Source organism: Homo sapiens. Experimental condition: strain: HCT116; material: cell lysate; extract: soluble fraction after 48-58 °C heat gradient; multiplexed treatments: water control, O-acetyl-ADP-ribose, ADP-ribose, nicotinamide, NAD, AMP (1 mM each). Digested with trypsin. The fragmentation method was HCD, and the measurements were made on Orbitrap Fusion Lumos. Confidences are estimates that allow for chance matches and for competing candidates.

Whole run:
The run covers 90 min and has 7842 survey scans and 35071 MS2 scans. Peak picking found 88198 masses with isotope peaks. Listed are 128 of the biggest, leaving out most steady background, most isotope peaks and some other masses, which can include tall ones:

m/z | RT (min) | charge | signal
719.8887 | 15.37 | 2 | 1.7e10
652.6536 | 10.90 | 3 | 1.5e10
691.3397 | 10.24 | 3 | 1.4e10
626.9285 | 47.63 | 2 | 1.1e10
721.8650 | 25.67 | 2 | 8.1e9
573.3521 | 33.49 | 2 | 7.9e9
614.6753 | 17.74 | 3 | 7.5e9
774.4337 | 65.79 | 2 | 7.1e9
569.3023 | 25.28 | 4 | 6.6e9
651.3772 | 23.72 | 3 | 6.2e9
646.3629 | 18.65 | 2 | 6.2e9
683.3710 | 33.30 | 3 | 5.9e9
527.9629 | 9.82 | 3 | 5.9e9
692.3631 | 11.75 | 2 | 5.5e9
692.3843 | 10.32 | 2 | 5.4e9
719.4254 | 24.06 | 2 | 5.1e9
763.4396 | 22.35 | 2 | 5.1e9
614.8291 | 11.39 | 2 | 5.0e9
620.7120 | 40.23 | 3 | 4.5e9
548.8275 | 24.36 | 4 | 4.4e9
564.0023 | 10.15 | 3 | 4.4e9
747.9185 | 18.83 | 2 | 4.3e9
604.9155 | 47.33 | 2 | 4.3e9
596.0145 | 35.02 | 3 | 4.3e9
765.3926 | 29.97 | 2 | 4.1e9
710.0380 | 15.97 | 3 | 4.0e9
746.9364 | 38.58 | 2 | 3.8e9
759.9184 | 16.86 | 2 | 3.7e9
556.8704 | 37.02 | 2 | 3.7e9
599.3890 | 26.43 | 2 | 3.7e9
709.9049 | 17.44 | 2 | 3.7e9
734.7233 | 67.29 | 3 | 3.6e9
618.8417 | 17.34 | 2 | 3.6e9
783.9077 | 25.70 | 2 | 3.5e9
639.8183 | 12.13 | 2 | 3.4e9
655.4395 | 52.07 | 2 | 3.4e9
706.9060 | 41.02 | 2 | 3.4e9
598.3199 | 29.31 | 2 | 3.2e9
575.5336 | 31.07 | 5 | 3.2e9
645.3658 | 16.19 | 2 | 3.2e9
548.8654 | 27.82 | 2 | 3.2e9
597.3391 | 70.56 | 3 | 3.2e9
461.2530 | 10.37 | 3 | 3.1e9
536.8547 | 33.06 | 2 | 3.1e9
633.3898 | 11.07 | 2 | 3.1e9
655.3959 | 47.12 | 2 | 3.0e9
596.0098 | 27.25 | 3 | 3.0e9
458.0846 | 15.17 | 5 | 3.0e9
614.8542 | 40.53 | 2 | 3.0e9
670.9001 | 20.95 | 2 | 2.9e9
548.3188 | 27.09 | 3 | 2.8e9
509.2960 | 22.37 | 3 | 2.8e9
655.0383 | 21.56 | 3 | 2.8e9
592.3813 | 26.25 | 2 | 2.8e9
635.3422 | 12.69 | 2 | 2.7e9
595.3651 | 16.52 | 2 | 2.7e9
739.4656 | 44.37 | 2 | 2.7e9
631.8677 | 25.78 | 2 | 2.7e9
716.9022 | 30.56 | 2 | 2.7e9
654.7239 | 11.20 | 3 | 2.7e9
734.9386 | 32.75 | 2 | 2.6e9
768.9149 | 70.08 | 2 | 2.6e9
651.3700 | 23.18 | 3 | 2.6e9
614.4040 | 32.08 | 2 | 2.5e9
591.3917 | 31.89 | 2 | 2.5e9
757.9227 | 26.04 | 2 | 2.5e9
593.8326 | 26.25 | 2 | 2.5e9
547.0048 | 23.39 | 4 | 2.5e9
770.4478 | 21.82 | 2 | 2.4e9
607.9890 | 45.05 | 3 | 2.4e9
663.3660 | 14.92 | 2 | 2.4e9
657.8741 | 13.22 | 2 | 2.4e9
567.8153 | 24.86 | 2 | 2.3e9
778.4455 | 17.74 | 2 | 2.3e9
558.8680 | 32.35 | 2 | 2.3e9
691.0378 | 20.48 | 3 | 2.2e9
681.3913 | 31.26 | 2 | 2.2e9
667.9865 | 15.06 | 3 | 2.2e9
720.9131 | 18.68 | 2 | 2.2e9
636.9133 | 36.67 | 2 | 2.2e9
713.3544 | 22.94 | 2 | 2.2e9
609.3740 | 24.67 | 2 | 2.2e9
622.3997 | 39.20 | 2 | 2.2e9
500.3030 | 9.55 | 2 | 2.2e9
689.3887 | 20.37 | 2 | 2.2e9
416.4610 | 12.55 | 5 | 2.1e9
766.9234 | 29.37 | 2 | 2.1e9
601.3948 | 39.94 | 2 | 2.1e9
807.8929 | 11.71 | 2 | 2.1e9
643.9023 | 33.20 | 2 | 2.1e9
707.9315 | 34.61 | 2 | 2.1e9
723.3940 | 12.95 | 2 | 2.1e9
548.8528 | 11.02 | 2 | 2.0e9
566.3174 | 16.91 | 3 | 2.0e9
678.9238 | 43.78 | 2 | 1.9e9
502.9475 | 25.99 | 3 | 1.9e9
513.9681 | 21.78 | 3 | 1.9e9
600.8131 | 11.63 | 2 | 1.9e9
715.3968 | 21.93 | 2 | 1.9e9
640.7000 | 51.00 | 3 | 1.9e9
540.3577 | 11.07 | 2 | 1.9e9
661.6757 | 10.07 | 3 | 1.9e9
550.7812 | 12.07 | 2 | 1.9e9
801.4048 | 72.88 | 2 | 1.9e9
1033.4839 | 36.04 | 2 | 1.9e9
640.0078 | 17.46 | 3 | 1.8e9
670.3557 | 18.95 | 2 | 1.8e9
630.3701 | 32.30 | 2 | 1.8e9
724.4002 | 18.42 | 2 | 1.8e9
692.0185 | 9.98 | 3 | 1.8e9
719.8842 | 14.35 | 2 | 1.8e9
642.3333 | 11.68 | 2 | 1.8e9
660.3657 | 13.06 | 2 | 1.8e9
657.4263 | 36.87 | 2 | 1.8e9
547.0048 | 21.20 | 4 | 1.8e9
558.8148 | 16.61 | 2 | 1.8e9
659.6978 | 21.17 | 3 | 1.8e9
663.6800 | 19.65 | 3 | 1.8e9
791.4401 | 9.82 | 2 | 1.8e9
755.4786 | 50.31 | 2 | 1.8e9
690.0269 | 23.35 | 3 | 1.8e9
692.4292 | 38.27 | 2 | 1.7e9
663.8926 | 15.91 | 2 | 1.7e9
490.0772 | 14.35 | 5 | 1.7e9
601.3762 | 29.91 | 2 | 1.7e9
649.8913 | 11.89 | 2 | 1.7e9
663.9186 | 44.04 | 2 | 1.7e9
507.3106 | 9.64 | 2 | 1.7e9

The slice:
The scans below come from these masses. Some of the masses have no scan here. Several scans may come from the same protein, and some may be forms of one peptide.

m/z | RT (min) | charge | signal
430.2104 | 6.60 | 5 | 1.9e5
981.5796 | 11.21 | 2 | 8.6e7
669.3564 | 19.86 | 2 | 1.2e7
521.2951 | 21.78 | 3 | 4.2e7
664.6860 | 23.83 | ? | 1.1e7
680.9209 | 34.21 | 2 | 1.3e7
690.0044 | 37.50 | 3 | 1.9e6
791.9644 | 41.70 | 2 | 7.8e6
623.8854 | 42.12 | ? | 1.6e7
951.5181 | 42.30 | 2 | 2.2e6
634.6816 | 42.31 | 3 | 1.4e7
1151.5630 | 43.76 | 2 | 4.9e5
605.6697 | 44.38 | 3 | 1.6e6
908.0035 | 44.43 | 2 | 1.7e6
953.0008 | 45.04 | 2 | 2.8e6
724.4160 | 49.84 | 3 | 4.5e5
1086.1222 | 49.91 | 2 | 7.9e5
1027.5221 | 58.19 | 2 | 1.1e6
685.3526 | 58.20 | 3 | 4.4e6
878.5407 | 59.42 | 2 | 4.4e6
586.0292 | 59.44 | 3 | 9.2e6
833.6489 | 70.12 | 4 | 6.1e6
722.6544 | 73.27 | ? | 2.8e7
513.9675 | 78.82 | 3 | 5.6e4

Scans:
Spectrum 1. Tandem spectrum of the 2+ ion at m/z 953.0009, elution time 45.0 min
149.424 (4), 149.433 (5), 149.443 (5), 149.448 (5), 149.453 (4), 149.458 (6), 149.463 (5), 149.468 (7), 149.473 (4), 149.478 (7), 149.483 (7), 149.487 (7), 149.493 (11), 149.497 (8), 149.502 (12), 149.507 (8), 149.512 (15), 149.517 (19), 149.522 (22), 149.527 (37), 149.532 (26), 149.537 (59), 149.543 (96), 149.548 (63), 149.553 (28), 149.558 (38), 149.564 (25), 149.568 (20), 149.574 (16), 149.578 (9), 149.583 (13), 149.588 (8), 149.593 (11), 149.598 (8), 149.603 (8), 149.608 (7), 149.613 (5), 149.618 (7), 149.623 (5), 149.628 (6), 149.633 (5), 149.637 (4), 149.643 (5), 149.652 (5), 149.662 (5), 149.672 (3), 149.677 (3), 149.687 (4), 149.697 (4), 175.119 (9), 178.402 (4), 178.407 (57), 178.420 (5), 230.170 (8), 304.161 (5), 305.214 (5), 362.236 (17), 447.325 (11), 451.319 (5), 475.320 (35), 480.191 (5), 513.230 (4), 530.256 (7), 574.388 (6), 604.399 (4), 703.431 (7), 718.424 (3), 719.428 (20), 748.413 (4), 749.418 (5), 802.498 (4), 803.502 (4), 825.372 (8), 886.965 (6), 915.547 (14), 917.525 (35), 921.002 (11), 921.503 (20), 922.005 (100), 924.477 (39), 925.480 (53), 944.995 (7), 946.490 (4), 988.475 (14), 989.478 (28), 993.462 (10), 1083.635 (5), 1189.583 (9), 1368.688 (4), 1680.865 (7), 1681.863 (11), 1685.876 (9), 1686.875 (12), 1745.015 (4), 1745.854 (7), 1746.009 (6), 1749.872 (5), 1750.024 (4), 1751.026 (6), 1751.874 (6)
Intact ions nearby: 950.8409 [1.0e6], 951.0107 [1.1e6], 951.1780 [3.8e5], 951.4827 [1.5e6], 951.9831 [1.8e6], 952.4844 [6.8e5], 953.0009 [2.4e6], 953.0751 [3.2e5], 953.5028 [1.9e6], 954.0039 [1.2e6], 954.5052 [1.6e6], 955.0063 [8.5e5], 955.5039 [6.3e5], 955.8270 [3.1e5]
Assignment: [+304.2071]-GIVEVDPM[+15.9949]LTPEER
How sure: strong, 85%
Alternative assignments: something else (very weak, 15%)
Fragment assignments: y8-CH4SO at 924.48, b2 at 475.32, b6 at 917.53, parent-CH4SO²⁺+i at 921.50, b1 at 362.24, y8 at 988.48, parent-CH4SO²⁺ at 921.00, a2 at 447.33, y1 at 175.12, b4 at 703.43, y4 at 530.26, b3 at 574.39, y2 at 304.16, intact tag at 305.21, y4-NH3 at 513.23, b5 at 802.50

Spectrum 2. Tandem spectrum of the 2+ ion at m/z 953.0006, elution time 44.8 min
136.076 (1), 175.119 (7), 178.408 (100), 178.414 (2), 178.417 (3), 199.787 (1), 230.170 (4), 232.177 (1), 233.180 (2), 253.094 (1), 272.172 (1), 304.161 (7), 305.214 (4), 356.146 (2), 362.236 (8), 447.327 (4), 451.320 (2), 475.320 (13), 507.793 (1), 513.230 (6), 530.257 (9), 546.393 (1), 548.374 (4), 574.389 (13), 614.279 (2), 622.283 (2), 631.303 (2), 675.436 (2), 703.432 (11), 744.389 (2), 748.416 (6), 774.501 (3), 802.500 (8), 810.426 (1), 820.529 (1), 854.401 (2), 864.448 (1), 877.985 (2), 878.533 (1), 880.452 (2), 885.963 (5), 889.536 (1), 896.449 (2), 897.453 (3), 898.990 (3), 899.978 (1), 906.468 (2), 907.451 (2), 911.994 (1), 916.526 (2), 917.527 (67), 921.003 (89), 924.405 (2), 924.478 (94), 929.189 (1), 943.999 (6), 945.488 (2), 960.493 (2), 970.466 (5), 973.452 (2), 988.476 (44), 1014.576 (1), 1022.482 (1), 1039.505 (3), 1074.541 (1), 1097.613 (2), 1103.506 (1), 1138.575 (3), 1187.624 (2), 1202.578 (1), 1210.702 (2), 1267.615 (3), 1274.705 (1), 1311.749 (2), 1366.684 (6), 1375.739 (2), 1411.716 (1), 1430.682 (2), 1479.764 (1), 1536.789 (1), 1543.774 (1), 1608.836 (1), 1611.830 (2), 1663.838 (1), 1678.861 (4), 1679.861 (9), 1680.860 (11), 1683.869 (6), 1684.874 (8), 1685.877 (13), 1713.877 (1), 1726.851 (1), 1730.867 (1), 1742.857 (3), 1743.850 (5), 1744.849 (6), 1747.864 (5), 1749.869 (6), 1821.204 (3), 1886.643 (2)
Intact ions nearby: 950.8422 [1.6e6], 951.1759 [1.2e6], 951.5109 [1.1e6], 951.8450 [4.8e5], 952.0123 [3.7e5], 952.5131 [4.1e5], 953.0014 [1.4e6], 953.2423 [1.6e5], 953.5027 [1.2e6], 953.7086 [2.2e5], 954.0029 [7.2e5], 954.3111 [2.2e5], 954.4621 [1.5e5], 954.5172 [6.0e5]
Same precursor as scan 1 and at about the same time. The peaks in common include scan 1's b3, b4, b5, b6, y1, y2, y4 and y8.
Assignment: [+304.2071]-GIVEVDPM[+15.9949]LTPEER
How sure: very strong, 99%
Alternative assignments: -
Fragment assignments: y8-CH4SO at 924.48, parent-CH4SO²⁺ at 921.00, b6 at 917.53, y8 at 988.48, b3 at 574.39, b2 at 475.32, b4 at 703.43, y4 at 530.26, b1 at 362.24, b5 at 802.50, y1 at 175.12, y2 at 304.16, y4-NH3 at 513.23, parent-H2O²⁺ at 944.00, y12-CH4SO at 1366.68, y8-H2O at 970.47, a2 at 447.33, intact tag at 305.21, y11-CH4SO at 1267.62, y10-CH4SO at 1138.58, y9-CH4SO at 1039.51, a5 at 774.50, y5-NH3 at 614.28, y12 at 1430.68, y6 at 744.39, a4 at 675.44, y5 at 631.30, internal PEE at 356.15, b9-CH4SO at 1210.70, b8-CH4SO at 1097.61, b10-CH4SO at 1311.75, b10 at 1375.74, a3 at 546.39, y13 at 1543.77, y9 at 1103.51, a6 at 889.54, b7 at 1014.58, y10 at 1202.58, y13-CH4SO at 1479.76, b9 at 1274.71

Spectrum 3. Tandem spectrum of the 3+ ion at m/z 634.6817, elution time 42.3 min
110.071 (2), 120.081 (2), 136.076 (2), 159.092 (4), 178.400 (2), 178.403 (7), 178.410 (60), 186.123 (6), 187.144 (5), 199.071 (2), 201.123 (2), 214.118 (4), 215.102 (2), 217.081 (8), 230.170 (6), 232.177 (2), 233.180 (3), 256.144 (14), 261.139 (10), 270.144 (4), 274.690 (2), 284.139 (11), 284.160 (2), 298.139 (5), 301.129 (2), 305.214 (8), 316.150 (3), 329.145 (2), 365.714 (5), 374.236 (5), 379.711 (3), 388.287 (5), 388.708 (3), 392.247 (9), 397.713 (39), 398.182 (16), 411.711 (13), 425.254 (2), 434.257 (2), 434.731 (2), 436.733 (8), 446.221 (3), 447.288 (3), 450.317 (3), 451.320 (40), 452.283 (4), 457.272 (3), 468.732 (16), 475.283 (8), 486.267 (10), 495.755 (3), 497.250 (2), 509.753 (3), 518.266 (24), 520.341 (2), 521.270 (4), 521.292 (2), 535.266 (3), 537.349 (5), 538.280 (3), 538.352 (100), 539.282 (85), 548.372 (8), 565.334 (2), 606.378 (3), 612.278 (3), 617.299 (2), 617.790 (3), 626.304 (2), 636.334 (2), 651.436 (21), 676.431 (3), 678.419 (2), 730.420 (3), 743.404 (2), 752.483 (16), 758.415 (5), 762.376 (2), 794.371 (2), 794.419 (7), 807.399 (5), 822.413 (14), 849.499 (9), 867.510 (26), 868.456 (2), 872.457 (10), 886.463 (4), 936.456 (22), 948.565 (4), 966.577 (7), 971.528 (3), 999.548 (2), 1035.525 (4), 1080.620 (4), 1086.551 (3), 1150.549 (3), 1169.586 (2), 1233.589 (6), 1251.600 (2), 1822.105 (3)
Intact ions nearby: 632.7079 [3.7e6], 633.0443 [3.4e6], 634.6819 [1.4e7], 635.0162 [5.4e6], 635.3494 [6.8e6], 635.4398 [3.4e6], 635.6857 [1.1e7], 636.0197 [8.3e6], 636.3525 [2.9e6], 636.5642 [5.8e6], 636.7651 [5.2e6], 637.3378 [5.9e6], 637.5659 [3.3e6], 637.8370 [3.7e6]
Assignment: [+304.2071]-SM[+15.9949]PWNVDTLSK[+304.2071]
How sure: very strong, 99%
Alternative assignments: -
Fragment assignments: y2 at 538.35, b2 at 539.28, y1 at 451.32, y5 at 867.51, b5 at 936.46, y3 at 651.44, internal PWN at 398.18, y4 at 752.48, internal PW-CO at 256.14, b4 at 822.41, internal PW at 284.14, b5-CH4SO at 872.46, b1 at 392.25, y5-H2O at 849.50, y6-NH3²⁺ at 475.28, intact tag at 305.21, internal DT at 217.08, y6 at 966.58, a4 at 794.42, b8-H2O at 1233.59, internal NV-CO at 186.12, internal VDT-H2O at 298.14, b4-CH4SO at 758.42, b2-H2O at 521.27, b6 at 1035.53, y6-H2O at 948.57, imm W at 159.09, internal NV at 214.12, y7 at 1080.62, internal VDT at 316.15, b6-CH4SO at 971.53, b7 at 1150.55, b7-CH4SO at 1086.55, internal PWNVD at 612.28, internal PWNV at 497.25, internal DT-H2O at 199.07, internal VD at 215.10, b3 at 636.33, internal WN at 301.13, y5²⁺ at 434.26, internal LS at 201.12, y2-H2O at 520.34, y5-H2O²⁺ at 425.25, b8 at 1251.60, internal NVD at 329.15

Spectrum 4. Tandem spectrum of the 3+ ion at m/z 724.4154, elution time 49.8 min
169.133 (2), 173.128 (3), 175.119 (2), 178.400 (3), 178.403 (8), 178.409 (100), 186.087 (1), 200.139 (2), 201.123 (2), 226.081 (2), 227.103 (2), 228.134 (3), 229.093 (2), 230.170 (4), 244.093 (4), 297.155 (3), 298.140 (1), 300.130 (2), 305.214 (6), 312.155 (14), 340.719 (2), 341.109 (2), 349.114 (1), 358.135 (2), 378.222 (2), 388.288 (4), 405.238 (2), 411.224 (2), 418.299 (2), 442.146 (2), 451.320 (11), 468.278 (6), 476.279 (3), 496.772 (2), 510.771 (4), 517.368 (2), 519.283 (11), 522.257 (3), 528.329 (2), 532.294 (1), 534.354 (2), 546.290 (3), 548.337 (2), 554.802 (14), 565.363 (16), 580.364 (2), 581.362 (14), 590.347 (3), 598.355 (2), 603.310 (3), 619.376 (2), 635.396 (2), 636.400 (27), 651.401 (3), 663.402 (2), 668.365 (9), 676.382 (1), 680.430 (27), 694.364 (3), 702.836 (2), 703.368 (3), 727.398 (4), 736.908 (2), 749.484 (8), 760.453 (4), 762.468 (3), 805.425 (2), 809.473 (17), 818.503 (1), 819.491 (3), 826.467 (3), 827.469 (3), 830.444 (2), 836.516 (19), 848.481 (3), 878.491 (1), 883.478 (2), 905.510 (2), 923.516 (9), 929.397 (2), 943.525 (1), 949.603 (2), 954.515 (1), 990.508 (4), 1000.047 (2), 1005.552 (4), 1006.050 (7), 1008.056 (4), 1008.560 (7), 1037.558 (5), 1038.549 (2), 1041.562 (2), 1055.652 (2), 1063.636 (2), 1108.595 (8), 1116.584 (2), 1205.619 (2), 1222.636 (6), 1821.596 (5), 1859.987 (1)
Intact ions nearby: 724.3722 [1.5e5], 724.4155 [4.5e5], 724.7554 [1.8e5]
Assignment: [+304.2071]-YLVENNANISIANK[+304.2071]
How sure: very strong, 99%
Alternative assignments: -
Fragment assignments: y3 at 636.40, b3 at 680.43, y5 at 836.52, b4 at 809.47, y2 at 565.36, b2 at 581.36, y1 at 451.32, b5 at 923.52, b7 at 1108.60, y4 at 749.48, intact tag at 305.21, b8 at 1222.64, b1 at 468.28, b6 at 1037.56, y5-NH3 at 819.49, y3-NH3 at 619.38, internal NNA at 300.13, b8-NH3 at 1205.62, internal ENN at 358.14, y6 at 949.60, y2-NH3 at 548.34, y7 at 1063.64, b5-H2O at 905.51, y5-H2O at 818.50

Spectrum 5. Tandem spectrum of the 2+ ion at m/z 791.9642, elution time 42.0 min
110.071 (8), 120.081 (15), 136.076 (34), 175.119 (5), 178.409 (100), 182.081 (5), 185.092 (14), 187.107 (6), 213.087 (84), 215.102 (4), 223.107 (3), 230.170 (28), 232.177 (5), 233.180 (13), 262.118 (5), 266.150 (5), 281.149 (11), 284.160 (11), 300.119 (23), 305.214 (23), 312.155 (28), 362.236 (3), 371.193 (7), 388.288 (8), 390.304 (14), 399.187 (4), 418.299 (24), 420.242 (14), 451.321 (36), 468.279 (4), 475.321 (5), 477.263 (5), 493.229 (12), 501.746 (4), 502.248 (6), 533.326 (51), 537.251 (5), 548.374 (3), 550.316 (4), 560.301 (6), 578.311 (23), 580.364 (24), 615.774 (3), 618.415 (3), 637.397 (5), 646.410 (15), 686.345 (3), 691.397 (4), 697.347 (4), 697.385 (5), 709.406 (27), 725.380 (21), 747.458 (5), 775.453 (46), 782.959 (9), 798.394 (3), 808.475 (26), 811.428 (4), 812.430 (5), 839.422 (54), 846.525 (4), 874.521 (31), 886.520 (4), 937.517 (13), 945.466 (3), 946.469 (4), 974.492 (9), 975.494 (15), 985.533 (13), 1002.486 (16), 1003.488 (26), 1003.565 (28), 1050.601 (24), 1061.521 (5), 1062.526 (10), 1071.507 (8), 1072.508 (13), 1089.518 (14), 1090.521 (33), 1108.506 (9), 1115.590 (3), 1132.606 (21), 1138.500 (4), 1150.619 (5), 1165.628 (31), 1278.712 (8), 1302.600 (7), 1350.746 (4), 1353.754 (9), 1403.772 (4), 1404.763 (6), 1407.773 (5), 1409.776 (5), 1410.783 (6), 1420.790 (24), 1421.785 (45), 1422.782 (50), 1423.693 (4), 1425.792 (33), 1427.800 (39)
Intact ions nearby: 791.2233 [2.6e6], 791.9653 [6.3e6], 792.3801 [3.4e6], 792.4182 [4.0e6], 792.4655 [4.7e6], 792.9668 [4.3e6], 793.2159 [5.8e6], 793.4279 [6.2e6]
Assignment: [+304.2071]-IDLEVEEK[+304.2071]
How sure: very strong, 99%
Alternative assignments: -
Fragment assignments: b2 at 533.33, b4 at 775.45, y1 at 451.32, y7 at 1165.63, b5 at 874.52, b6 at 1003.57, y3 at 709.41, y4 at 808.48, y6 at 1050.60, y2 at 580.36, b1 at 418.30, intact tag at 305.21, b7 at 1132.61, b3 at 646.41, a1 at 390.30, y5 at 937.52, parent-H2O²⁺ at 782.96, a4 at 747.46, y3-H2O at 691.40, a5 at 846.53, a3 at 618.42

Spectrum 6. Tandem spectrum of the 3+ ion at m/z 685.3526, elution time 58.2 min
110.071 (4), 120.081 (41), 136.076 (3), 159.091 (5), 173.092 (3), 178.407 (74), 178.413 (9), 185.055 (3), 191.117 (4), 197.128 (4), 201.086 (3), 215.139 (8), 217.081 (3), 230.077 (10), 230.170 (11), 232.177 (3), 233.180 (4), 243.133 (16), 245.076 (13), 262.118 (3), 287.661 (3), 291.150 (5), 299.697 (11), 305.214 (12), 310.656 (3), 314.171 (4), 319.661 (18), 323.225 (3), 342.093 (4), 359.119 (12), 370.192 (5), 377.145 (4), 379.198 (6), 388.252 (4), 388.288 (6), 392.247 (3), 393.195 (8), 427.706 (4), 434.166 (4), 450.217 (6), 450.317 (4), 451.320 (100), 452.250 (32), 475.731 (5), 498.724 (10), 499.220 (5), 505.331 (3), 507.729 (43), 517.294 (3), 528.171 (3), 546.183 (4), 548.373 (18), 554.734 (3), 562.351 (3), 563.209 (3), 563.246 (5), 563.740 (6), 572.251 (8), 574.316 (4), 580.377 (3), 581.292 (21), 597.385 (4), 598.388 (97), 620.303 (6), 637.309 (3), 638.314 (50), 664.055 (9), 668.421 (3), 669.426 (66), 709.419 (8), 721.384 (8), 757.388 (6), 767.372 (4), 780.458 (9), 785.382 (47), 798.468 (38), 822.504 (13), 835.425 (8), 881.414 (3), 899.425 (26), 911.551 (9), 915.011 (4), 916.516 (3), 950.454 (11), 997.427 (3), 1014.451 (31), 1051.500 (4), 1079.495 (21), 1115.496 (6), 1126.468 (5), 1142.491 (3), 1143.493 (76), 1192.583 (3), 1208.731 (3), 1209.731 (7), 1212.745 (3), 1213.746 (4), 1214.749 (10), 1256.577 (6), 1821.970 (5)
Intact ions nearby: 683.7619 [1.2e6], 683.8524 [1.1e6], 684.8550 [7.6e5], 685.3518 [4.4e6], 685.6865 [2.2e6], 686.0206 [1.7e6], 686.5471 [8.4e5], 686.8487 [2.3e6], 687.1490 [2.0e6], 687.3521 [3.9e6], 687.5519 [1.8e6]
Assignment: [+304.2071]-M[+15.9949]EGFNDELEAFK[+304.2071]
How sure: very strong, 99%
Alternative assignments: -
Fragment assignments: y1 at 451.32, y2 at 598.39, b7 at 1143.49, y3 at 669.43, b3 at 638.31, b4 at 785.38, imm F at 120.08, y4 at 798.47, b1 at 452.25, b6 at 1014.45, b5 at 899.43, b2 at 581.29, b7-CH4SO at 1079.50, internal EL at 243.13, internal DE at 245.08, internal NDE at 359.12, intact tag at 305.21, y2²⁺ at 299.70, b6-CH4SO at 950.45, internal ND at 230.08, y5 at 911.55, y4-H2O at 780.46, internal EL-CO at 215.14, b5-CH4SO at 835.43, b4-CH4SO at 721.38, a7 at 1115.50, b8 at 1256.58, b3-H2O at 620.30, a4 at 757.39, b7-NH3 at 1126.47, b3-CH4SO at 574.32, internal FND at 377.15, internal LEA at 314.17, internal GFND at 434.17, b4-H2O at 767.37, b2-CH4SO at 517.29, b6-NH3 at 997.43, y2-H2O at 580.38, internal EA-CO at 173.09, b5-H2O at 881.41, internal DE-CO at 217.08, internal EA at 201.09, internal FN at 262.12, b8-CH4SO at 1192.58

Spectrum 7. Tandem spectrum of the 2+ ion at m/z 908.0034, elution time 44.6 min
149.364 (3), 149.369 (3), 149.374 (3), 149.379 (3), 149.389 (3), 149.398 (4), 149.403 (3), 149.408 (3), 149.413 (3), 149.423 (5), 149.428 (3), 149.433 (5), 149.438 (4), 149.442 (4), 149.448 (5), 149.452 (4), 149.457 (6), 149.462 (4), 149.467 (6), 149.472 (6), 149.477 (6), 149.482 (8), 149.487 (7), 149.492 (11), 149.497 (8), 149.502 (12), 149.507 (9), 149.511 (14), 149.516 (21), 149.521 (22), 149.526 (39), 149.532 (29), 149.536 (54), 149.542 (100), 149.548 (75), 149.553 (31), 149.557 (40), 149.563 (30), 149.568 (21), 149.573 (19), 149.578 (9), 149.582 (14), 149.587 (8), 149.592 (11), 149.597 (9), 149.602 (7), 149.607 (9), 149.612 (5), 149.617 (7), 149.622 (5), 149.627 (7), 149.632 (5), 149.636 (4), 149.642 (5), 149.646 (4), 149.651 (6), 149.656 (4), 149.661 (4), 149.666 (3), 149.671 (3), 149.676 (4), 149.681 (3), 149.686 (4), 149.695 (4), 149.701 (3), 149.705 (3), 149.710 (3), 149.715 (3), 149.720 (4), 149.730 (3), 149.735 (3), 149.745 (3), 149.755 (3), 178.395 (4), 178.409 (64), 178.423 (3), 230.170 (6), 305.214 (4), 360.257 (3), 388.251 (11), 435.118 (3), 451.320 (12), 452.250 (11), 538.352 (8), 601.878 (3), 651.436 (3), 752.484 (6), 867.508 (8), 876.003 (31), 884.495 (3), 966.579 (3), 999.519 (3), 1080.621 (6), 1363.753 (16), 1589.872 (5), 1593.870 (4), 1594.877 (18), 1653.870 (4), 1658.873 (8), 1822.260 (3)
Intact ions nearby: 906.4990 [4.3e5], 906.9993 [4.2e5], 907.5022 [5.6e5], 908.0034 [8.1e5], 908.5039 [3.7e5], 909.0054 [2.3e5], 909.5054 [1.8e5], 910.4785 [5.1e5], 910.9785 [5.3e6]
Against scan 3, this peptide measures about 87.03 Da lighter. The peaks in common include that scan's y1, y2, y3, y4, y5, y6 and y7. Shifted by that mass: scan 3's b2 to 452.25 (b1 here).
Assignment: [+304.2071]-M[+15.9949]PWNVDTLSK[+304.2071]
How sure: strong, 90%
Alternative assignments: -
Fragment assignments: parent-CH4SO²⁺ at 876.00, y9 at 1363.75, y1 at 451.32, b1 at 452.25, y2 at 538.35, y5 at 867.51, y7 at 1080.62, y4 at 752.48, intact tag at 305.21, b6-CH4SO at 999.52, y6 at 966.58, y3 at 651.44, b5-CH4SO at 884.50

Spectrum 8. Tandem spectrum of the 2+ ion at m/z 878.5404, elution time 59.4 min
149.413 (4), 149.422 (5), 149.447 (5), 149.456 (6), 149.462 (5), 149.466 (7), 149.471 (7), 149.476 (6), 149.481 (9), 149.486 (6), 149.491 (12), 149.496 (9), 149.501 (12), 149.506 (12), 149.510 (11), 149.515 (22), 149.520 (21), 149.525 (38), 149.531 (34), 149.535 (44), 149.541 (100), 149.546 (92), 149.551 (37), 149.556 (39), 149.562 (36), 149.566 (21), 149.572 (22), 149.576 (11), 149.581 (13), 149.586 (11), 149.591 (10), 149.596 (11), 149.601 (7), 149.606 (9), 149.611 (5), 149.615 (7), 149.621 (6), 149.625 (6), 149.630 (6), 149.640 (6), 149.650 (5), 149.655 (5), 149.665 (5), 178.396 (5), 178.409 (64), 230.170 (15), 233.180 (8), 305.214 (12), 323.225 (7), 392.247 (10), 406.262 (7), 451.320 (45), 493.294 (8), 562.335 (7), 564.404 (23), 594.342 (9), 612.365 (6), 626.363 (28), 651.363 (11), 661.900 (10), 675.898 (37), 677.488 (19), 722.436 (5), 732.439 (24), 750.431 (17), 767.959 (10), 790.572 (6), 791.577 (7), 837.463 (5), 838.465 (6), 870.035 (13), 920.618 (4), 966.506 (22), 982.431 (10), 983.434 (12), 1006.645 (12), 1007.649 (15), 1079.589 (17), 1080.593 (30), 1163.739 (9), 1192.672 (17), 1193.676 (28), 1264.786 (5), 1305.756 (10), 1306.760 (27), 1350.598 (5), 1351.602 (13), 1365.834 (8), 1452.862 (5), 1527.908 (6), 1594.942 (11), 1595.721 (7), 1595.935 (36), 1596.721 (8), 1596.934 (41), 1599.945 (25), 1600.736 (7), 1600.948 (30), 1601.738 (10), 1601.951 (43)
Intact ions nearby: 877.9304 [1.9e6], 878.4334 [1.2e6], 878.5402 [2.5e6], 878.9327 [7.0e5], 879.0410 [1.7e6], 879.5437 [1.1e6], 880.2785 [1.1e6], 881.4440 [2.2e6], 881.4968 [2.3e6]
Assignment: [+304.2071]-STTGVSEILLK[+304.2071]
How sure: strong, 90%
Alternative assignments: -
Fragment assignments: y1 at 451.32, y2 at 564.40, b7 at 966.51, y3 at 677.49, b9 at 1192.67, b5 at 750.43, b8 at 1079.59, y6+i at 1007.65, intact tag at 305.21, y6 at 1006.65, b4 at 651.36, b10 at 1305.76, b1 at 392.25, b3 at 594.34, b2 at 493.29, y4 at 790.57, a5 at 722.44, b6 at 837.46

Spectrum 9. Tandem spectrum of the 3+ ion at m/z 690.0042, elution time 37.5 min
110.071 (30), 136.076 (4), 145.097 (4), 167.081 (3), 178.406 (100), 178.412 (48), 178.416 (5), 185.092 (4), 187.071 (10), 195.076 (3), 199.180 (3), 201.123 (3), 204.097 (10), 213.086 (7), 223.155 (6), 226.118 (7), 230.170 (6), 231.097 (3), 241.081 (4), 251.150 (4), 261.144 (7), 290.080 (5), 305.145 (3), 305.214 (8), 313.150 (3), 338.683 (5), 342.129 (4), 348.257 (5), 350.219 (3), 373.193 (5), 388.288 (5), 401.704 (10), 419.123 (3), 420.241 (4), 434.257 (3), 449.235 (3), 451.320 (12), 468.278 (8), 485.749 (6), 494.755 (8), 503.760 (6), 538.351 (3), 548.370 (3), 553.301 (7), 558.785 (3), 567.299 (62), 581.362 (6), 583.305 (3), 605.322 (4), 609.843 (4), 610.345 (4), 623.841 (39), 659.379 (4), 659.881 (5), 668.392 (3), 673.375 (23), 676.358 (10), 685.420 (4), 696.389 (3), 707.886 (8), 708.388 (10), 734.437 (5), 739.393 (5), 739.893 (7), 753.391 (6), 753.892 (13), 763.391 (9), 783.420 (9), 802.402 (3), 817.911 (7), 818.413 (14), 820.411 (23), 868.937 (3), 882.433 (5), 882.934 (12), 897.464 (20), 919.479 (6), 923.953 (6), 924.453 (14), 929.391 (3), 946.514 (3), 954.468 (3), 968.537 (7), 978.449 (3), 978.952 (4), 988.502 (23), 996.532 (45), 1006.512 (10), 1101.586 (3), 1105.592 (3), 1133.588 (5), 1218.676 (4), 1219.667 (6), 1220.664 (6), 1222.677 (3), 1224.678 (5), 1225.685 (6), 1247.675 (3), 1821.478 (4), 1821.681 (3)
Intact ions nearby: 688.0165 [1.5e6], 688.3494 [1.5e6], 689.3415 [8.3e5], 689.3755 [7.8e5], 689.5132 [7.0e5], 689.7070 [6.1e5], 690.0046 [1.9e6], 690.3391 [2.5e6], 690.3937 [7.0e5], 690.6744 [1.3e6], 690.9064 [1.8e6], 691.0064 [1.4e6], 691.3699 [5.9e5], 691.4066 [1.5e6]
Assignment: [+304.2071]-YLSDNVHLVC[+57.0215]EETAN
How sure: very strong, 99%
Alternative assignments: -
Fragment assignments: b7²⁺ at 567.30, b6 at 996.53, b8²⁺ at 623.84, imm H at 110.07, b9²⁺ at 673.38, b5 at 897.46, y2 at 204.10, y2-NH3 at 187.07, b4 at 783.42, b1 at 468.28, intact tag at 305.21, b11²⁺ at 817.91, a6 at 968.54, b2 at 581.36, b10²⁺ at 753.39, b13-H2O²⁺ at 923.95, b12²⁺ at 882.43, b7 at 1133.59, internal LVC[+57.0215] at 373.19, imm Y at 136.08, a7 at 1105.59, internal C[+57.0215]EE at 419.12, y3 at 305.15, b7-NH3²⁺ at 558.79, b3 at 668.39, internal VHL at 350.22

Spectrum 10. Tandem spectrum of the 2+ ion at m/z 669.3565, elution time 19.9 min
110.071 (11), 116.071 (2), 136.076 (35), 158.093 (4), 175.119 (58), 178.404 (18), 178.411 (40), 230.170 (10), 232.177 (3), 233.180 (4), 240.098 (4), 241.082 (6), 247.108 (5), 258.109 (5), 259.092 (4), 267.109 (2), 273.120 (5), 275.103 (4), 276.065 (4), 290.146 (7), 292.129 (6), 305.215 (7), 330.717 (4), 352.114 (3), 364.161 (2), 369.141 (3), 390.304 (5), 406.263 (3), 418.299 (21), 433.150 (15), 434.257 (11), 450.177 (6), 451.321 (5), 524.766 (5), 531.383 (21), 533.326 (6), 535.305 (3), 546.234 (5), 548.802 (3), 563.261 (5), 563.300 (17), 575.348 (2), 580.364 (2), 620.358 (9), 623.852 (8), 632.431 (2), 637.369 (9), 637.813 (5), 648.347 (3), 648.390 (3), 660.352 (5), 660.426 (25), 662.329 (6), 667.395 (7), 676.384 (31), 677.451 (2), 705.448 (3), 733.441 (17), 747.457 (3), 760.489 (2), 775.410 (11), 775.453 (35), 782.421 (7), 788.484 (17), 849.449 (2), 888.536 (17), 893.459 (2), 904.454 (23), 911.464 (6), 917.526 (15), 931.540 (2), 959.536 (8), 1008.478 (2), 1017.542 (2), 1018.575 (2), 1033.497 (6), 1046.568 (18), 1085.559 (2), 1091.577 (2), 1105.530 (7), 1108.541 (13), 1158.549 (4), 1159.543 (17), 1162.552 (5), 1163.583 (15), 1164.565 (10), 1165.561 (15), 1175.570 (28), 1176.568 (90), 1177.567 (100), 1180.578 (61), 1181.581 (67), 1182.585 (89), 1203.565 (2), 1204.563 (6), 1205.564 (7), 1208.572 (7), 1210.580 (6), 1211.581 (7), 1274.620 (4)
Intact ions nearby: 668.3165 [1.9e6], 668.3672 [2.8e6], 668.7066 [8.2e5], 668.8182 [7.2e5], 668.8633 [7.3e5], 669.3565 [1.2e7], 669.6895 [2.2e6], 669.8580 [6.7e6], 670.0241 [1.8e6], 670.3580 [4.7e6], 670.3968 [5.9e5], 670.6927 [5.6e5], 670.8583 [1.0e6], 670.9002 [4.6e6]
Assignment: [+304.2071]-EEIVIC[+57.0215]DR
How sure: very strong, 99%
Alternative assignments: -
Fragment assignments: y1 at 175.12, b4 at 775.45, b3 at 676.38, y7 at 904.45, b2 at 563.30, b5 at 888.54, b7 at 1163.58, y3-NH3 at 433.15, y6 at 775.41, b1 at 434.26, y2 at 290.15, intact tag at 305.22, y5 at 662.33, y3 at 450.18, y2-NH3 at 273.12, y4-NH3 at 546.23, parent-H2O²⁺ at 660.35, y4 at 563.26, y1-NH3 at 158.09, a3 at 648.39, a4 at 747.46, a2 at 535.31, a1 at 406.26

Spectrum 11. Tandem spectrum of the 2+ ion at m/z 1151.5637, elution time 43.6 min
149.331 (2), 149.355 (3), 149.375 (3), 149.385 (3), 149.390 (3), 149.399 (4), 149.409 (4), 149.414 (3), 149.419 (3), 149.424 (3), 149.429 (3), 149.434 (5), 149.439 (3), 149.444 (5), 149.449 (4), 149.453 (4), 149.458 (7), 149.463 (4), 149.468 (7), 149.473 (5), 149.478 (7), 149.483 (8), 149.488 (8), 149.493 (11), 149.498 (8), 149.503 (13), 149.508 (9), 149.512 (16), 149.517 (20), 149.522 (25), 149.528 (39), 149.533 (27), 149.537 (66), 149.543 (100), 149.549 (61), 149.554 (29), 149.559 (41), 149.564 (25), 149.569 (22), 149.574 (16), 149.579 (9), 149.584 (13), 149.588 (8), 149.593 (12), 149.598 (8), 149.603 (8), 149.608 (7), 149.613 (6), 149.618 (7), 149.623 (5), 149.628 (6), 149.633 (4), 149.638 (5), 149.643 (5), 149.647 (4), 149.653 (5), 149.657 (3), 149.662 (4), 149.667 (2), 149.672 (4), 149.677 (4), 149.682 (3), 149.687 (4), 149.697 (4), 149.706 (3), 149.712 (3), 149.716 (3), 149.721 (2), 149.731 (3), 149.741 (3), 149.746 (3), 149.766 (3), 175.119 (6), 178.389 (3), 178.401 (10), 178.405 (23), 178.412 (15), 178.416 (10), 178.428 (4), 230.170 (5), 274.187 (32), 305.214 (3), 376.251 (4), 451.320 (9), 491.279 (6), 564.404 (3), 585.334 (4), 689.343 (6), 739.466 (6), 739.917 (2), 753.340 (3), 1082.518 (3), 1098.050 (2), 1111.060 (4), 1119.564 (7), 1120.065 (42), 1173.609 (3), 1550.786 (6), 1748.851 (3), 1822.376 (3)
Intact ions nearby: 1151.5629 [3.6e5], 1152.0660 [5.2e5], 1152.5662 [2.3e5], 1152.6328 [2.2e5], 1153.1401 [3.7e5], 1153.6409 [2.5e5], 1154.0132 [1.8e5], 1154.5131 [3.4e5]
Assignment: [+304.2071]-ADM[+15.9949]DQFTASISETPVDVR
How sure: strong, 90%
Alternative assignments: -
Fragment assignments: y2 at 274.19, parent-CH4SO²⁺ at 1119.56, b2 at 491.28, b4-CH4SO at 689.34, y1 at 175.12, b1 at 376.25, y5 at 585.33, intact tag at 305.21, y11 at 1173.61, b4 at 753.34

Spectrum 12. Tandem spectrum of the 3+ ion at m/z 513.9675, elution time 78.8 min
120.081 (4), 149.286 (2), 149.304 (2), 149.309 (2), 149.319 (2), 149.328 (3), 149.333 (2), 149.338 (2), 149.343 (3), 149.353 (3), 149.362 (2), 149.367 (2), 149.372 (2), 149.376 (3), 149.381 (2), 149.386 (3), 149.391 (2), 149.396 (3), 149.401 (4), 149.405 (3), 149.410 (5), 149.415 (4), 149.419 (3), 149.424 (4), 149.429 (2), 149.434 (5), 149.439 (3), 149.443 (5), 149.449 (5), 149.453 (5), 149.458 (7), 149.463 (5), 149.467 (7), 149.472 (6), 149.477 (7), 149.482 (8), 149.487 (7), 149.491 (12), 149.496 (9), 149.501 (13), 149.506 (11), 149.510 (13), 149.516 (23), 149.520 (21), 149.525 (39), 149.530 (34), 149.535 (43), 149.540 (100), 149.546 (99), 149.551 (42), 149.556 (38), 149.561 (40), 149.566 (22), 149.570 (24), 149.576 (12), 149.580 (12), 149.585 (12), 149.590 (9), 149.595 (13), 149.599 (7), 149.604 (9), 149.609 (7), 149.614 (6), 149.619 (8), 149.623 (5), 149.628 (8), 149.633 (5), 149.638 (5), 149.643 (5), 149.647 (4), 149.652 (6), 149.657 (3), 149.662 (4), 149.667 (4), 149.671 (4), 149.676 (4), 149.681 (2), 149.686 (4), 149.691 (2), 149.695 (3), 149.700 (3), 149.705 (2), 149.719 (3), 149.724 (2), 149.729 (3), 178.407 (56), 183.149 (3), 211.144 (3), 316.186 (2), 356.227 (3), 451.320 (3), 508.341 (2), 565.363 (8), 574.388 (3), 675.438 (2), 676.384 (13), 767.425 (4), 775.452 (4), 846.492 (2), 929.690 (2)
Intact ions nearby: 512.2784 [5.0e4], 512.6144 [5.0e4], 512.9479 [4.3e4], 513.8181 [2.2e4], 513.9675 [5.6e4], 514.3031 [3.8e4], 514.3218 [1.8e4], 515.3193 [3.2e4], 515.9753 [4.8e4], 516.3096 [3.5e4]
Assignment: [+304.2071]-ELEVAEGGK[+304.2071]
How sure: strong, 90%
Alternative assignments: -
Fragment assignments: b3 at 676.38, y3 at 565.36, b4 at 775.45, y1 at 451.32, y2 at 508.34, b5 at 846.49

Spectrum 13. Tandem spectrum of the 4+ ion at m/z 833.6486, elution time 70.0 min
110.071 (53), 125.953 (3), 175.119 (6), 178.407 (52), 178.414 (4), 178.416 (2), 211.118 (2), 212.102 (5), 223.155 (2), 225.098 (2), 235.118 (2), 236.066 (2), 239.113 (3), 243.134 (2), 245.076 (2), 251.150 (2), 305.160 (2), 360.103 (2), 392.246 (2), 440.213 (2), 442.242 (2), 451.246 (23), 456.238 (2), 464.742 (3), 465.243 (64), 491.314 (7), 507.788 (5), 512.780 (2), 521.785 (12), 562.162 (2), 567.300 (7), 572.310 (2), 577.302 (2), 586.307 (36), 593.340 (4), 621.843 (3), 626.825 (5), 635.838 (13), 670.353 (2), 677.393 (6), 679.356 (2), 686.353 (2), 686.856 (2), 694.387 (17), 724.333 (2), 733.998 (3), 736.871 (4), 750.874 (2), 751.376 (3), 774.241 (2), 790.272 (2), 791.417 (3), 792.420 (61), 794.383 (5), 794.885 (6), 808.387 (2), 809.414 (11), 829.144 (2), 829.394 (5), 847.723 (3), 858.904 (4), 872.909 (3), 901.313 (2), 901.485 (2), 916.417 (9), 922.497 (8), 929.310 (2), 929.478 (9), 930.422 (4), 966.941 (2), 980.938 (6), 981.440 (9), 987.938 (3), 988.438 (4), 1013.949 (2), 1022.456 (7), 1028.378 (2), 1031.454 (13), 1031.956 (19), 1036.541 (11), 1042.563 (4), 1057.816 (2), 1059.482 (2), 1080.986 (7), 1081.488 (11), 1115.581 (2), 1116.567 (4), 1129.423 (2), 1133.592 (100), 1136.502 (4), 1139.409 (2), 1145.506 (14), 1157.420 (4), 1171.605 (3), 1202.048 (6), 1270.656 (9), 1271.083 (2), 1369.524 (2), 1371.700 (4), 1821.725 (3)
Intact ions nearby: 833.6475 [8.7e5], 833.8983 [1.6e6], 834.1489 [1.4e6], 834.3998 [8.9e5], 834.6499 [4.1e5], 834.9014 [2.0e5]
Assignment: [+304.2071]-SVWDHIEVSDDEDETHPNIDTASLFR
How sure: very strong, 99%
Alternative assignments: -
Fragment assignments: y10 at 1133.59, b5²⁺ at 465.24, b4 at 792.42, imm H at 110.07, b7²⁺ at 586.31, b15²⁺+i at 1031.96, y6 at 694.39, y20²⁺ at 1145.51, b15²⁺ at 1031.45, b8²⁺ at 635.84, b6²⁺ at 521.79, y7 at 809.41, y19²⁺+i at 1081.49, y9 at 1036.54, b5 at 929.48, b13²⁺ at 916.42, b14²⁺+i at 981.44, y8 at 922.50, b2 at 491.31, y10²⁺ at 567.30, y19²⁺ at 1080.99, b15-H2O²⁺ at 1022.46, b14²⁺ at 980.94, b3 at 677.39, y1 at 175.12, b11²⁺+i at 794.89, y21²⁺ at 1202.05, parent-NH3⁴⁺ at 829.39, b11²⁺ at 794.38, internal PN at 212.10, b6 at 1042.56, y20-H2O²⁺ at 1136.50, y12 at 1371.70, y10-NH3 at 1116.57, y17²⁺+i at 988.44, y16²⁺ at 930.42, b10²⁺ at 736.87, b12²⁺ at 858.90, y5 at 593.34, internal TH at 239.11, b7 at 1171.61, y17²⁺ at 987.94, y15²⁺ at 872.91, y13²⁺+i at 751.38, internal IE at 243.13, b1 at 392.25, internal HI-CO at 223.16, b9²⁺ at 679.36, internal PNID at 440.21, y14²⁺ at 808.39, y12²⁺+i at 686.86, y13²⁺ at 750.87, internal DDE at 360.10, y12²⁺ at 686.35, y10-H2O at 1115.58, internal TH-CO at 211.12, b5-H2O²⁺ at 456.24, b7-H2O²⁺ at 577.30, internal HP at 235.12, b9-H2O²⁺ at 670.35, internal HI at 251.15, internal DE at 245.08, y2-NH3 at 305.16, a5 at 901.49, parent-H2O⁴⁺ at 829.14, b6-H2O²⁺ at 512.78

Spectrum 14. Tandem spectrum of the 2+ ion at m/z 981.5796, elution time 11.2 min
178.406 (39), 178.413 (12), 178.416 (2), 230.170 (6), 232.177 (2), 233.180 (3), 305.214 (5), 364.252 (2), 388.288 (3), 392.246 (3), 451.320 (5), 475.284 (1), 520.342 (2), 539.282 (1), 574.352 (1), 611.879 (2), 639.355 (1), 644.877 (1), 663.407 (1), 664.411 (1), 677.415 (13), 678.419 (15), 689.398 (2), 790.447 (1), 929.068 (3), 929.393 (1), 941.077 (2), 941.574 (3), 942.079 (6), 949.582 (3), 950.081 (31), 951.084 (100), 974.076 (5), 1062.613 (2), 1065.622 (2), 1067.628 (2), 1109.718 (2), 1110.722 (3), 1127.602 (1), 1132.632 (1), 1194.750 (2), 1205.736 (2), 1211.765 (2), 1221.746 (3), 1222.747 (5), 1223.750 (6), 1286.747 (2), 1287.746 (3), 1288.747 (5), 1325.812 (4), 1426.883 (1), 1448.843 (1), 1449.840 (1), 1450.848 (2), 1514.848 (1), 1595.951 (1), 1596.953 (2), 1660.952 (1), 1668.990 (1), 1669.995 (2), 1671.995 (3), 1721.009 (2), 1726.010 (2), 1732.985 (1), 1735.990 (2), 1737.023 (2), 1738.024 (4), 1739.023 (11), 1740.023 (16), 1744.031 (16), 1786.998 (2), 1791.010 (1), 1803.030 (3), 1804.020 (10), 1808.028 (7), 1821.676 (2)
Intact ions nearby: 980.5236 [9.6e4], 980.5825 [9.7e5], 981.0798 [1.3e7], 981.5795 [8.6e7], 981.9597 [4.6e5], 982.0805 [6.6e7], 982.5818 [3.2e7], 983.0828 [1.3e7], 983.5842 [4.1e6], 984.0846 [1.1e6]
Assignment: [+304.2071]-SM[+15.9949]VNTK[+304.2071]PEK[+304.2071]
How sure: strong, 90%
Alternative assignments: -
Fragment assignments: y3 at 677.42, b6-CH4SO+2i at 1223.75, b6-CH4SO+i at 1222.75, y1 at 451.32, intact tag at 305.21, b6-CH4SO at 1221.75, b1 at 392.25, y4+i at 1110.72, parent-CH4SO²⁺ at 949.58, y4 at 1109.72, a1 at 364.25, b2 at 539.28, b3-CH4SO at 574.35, b2-CH4SO at 475.28

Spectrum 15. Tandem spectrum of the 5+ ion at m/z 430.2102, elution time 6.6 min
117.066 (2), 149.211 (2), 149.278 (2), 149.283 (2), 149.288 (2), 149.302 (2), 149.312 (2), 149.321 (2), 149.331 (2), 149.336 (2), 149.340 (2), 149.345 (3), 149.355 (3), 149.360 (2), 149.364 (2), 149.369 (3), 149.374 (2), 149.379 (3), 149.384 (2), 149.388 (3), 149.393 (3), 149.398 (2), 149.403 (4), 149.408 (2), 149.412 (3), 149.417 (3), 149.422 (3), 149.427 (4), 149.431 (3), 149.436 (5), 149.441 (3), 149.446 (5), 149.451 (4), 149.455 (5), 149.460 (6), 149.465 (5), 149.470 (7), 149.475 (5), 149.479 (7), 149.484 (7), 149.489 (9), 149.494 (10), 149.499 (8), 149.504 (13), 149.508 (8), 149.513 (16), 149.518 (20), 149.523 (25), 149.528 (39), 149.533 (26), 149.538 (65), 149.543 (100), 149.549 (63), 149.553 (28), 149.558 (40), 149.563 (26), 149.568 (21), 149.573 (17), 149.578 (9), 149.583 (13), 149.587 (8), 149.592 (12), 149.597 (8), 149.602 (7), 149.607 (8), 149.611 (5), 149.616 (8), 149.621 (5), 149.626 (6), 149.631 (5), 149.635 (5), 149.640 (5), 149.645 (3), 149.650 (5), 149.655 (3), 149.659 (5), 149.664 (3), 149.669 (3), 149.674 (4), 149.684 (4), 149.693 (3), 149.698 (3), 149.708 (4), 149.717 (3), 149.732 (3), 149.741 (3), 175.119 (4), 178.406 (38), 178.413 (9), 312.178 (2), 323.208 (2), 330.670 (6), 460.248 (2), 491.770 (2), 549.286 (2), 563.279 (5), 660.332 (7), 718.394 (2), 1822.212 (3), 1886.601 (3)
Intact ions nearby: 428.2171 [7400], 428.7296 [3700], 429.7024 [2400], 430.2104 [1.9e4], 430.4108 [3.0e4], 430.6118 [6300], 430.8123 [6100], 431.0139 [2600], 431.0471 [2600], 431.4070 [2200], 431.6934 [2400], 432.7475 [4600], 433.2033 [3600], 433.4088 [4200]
Assignment: no reliable match

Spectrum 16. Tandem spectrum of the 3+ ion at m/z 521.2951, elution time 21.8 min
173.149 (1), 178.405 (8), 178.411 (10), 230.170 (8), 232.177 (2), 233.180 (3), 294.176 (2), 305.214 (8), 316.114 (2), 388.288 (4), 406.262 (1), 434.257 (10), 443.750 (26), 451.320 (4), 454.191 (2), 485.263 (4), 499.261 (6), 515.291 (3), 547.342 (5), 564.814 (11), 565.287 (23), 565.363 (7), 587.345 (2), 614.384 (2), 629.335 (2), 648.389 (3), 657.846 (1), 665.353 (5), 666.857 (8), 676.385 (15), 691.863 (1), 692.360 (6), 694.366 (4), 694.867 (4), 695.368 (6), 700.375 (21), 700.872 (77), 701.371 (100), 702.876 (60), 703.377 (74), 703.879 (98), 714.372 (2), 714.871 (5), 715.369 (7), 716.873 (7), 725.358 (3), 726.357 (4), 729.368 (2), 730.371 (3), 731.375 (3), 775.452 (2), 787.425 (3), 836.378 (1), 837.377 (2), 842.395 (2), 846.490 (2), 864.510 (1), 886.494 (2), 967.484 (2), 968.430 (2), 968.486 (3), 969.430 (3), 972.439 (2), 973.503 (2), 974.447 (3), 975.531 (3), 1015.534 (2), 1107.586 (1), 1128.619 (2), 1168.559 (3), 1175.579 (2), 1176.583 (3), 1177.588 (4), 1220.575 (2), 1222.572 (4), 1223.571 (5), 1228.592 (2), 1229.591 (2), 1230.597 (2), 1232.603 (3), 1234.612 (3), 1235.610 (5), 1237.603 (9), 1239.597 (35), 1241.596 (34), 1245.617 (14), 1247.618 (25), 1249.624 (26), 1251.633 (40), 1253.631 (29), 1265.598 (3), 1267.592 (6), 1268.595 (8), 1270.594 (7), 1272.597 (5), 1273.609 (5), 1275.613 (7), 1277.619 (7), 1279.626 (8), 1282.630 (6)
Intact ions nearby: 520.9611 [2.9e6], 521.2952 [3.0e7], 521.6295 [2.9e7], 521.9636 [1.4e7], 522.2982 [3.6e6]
Assignment: not identified

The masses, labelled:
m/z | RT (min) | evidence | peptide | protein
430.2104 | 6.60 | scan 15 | unknown | -
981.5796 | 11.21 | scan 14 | [+304.2071]-SM[+15.9949]VNTK[+304.2071]PEK[+304.2071] | CDC37
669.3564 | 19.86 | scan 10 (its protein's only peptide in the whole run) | [+304.2071]-EEIVIC[+57.0215]DR | UBQLN4 (rests on one peptide)
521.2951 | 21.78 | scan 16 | unknown | -
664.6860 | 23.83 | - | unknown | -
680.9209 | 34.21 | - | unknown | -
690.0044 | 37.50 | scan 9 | [+304.2071]-YLSDNVHLVC[+57.0215]EETAN | CDC37
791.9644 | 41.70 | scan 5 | [+304.2071]-IDLEVEEK[+304.2071] | CDC37
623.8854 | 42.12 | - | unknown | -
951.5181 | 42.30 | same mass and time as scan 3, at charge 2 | [+304.2071]-SM[+15.9949]PWNVDTLSK[+304.2071] | CDC37
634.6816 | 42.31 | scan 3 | [+304.2071]-SM[+15.9949]PWNVDTLSK[+304.2071] | CDC37
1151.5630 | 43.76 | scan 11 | [+304.2071]-ADM[+15.9949]DQFTASISETPVDVR | APLP2
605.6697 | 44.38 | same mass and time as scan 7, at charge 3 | [+304.2071]-M[+15.9949]PWNVDTLSK[+304.2071] | CDC37
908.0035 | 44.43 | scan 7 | [+304.2071]-M[+15.9949]PWNVDTLSK[+304.2071] | CDC37
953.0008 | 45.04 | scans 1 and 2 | [+304.2071]-GIVEVDPM[+15.9949]LTPEER | APLP2
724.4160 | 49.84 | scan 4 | [+304.2071]-YLVENNANISIANK[+304.2071] | FEM1B
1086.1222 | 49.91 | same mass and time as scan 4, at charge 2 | [+304.2071]-YLVENNANISIANK[+304.2071] | FEM1B
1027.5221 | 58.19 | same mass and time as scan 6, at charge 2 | [+304.2071]-M[+15.9949]EGFNDELEAFK[+304.2071] | CDC37
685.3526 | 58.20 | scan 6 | [+304.2071]-M[+15.9949]EGFNDELEAFK[+304.2071] | CDC37
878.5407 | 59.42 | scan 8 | [+304.2071]-STTGVSEILLK[+304.2071] | FEM1B
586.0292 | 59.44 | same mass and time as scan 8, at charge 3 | [+304.2071]-STTGVSEILLK[+304.2071] | FEM1B
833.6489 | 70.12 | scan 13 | [+304.2071]-SVWDHIEVSDDEDETHPNIDTASLFR | CDC37
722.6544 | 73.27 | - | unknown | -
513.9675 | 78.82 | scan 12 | [+304.2071]-ELEVAEGGK[+304.2071] | CDC37

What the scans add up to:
- Scans 1, 2 and 11: 2 peptides of Amyloid beta precursor like protein 2 (APLP2, Q06481). These scans cover residues 570-587 and 727-740 of its 763 residues.
- Scans 3, 5, 6, 7, 9, 12, 13 and 14: 8 peptides of Hsp90 co-chaperone Cdc37 (CDC37, Q16543). These scans cover residues 5-30, 70-78, 111-121, 127-135, 174-188, 195-202 and 249-260 of its 378 residues.
- Scans 4 and 8: 2 peptides of Protein fem-1 homolog B (FEM1B, Q9UK73). These scans cover residues 139-152 and 580-590 of its 627 residues.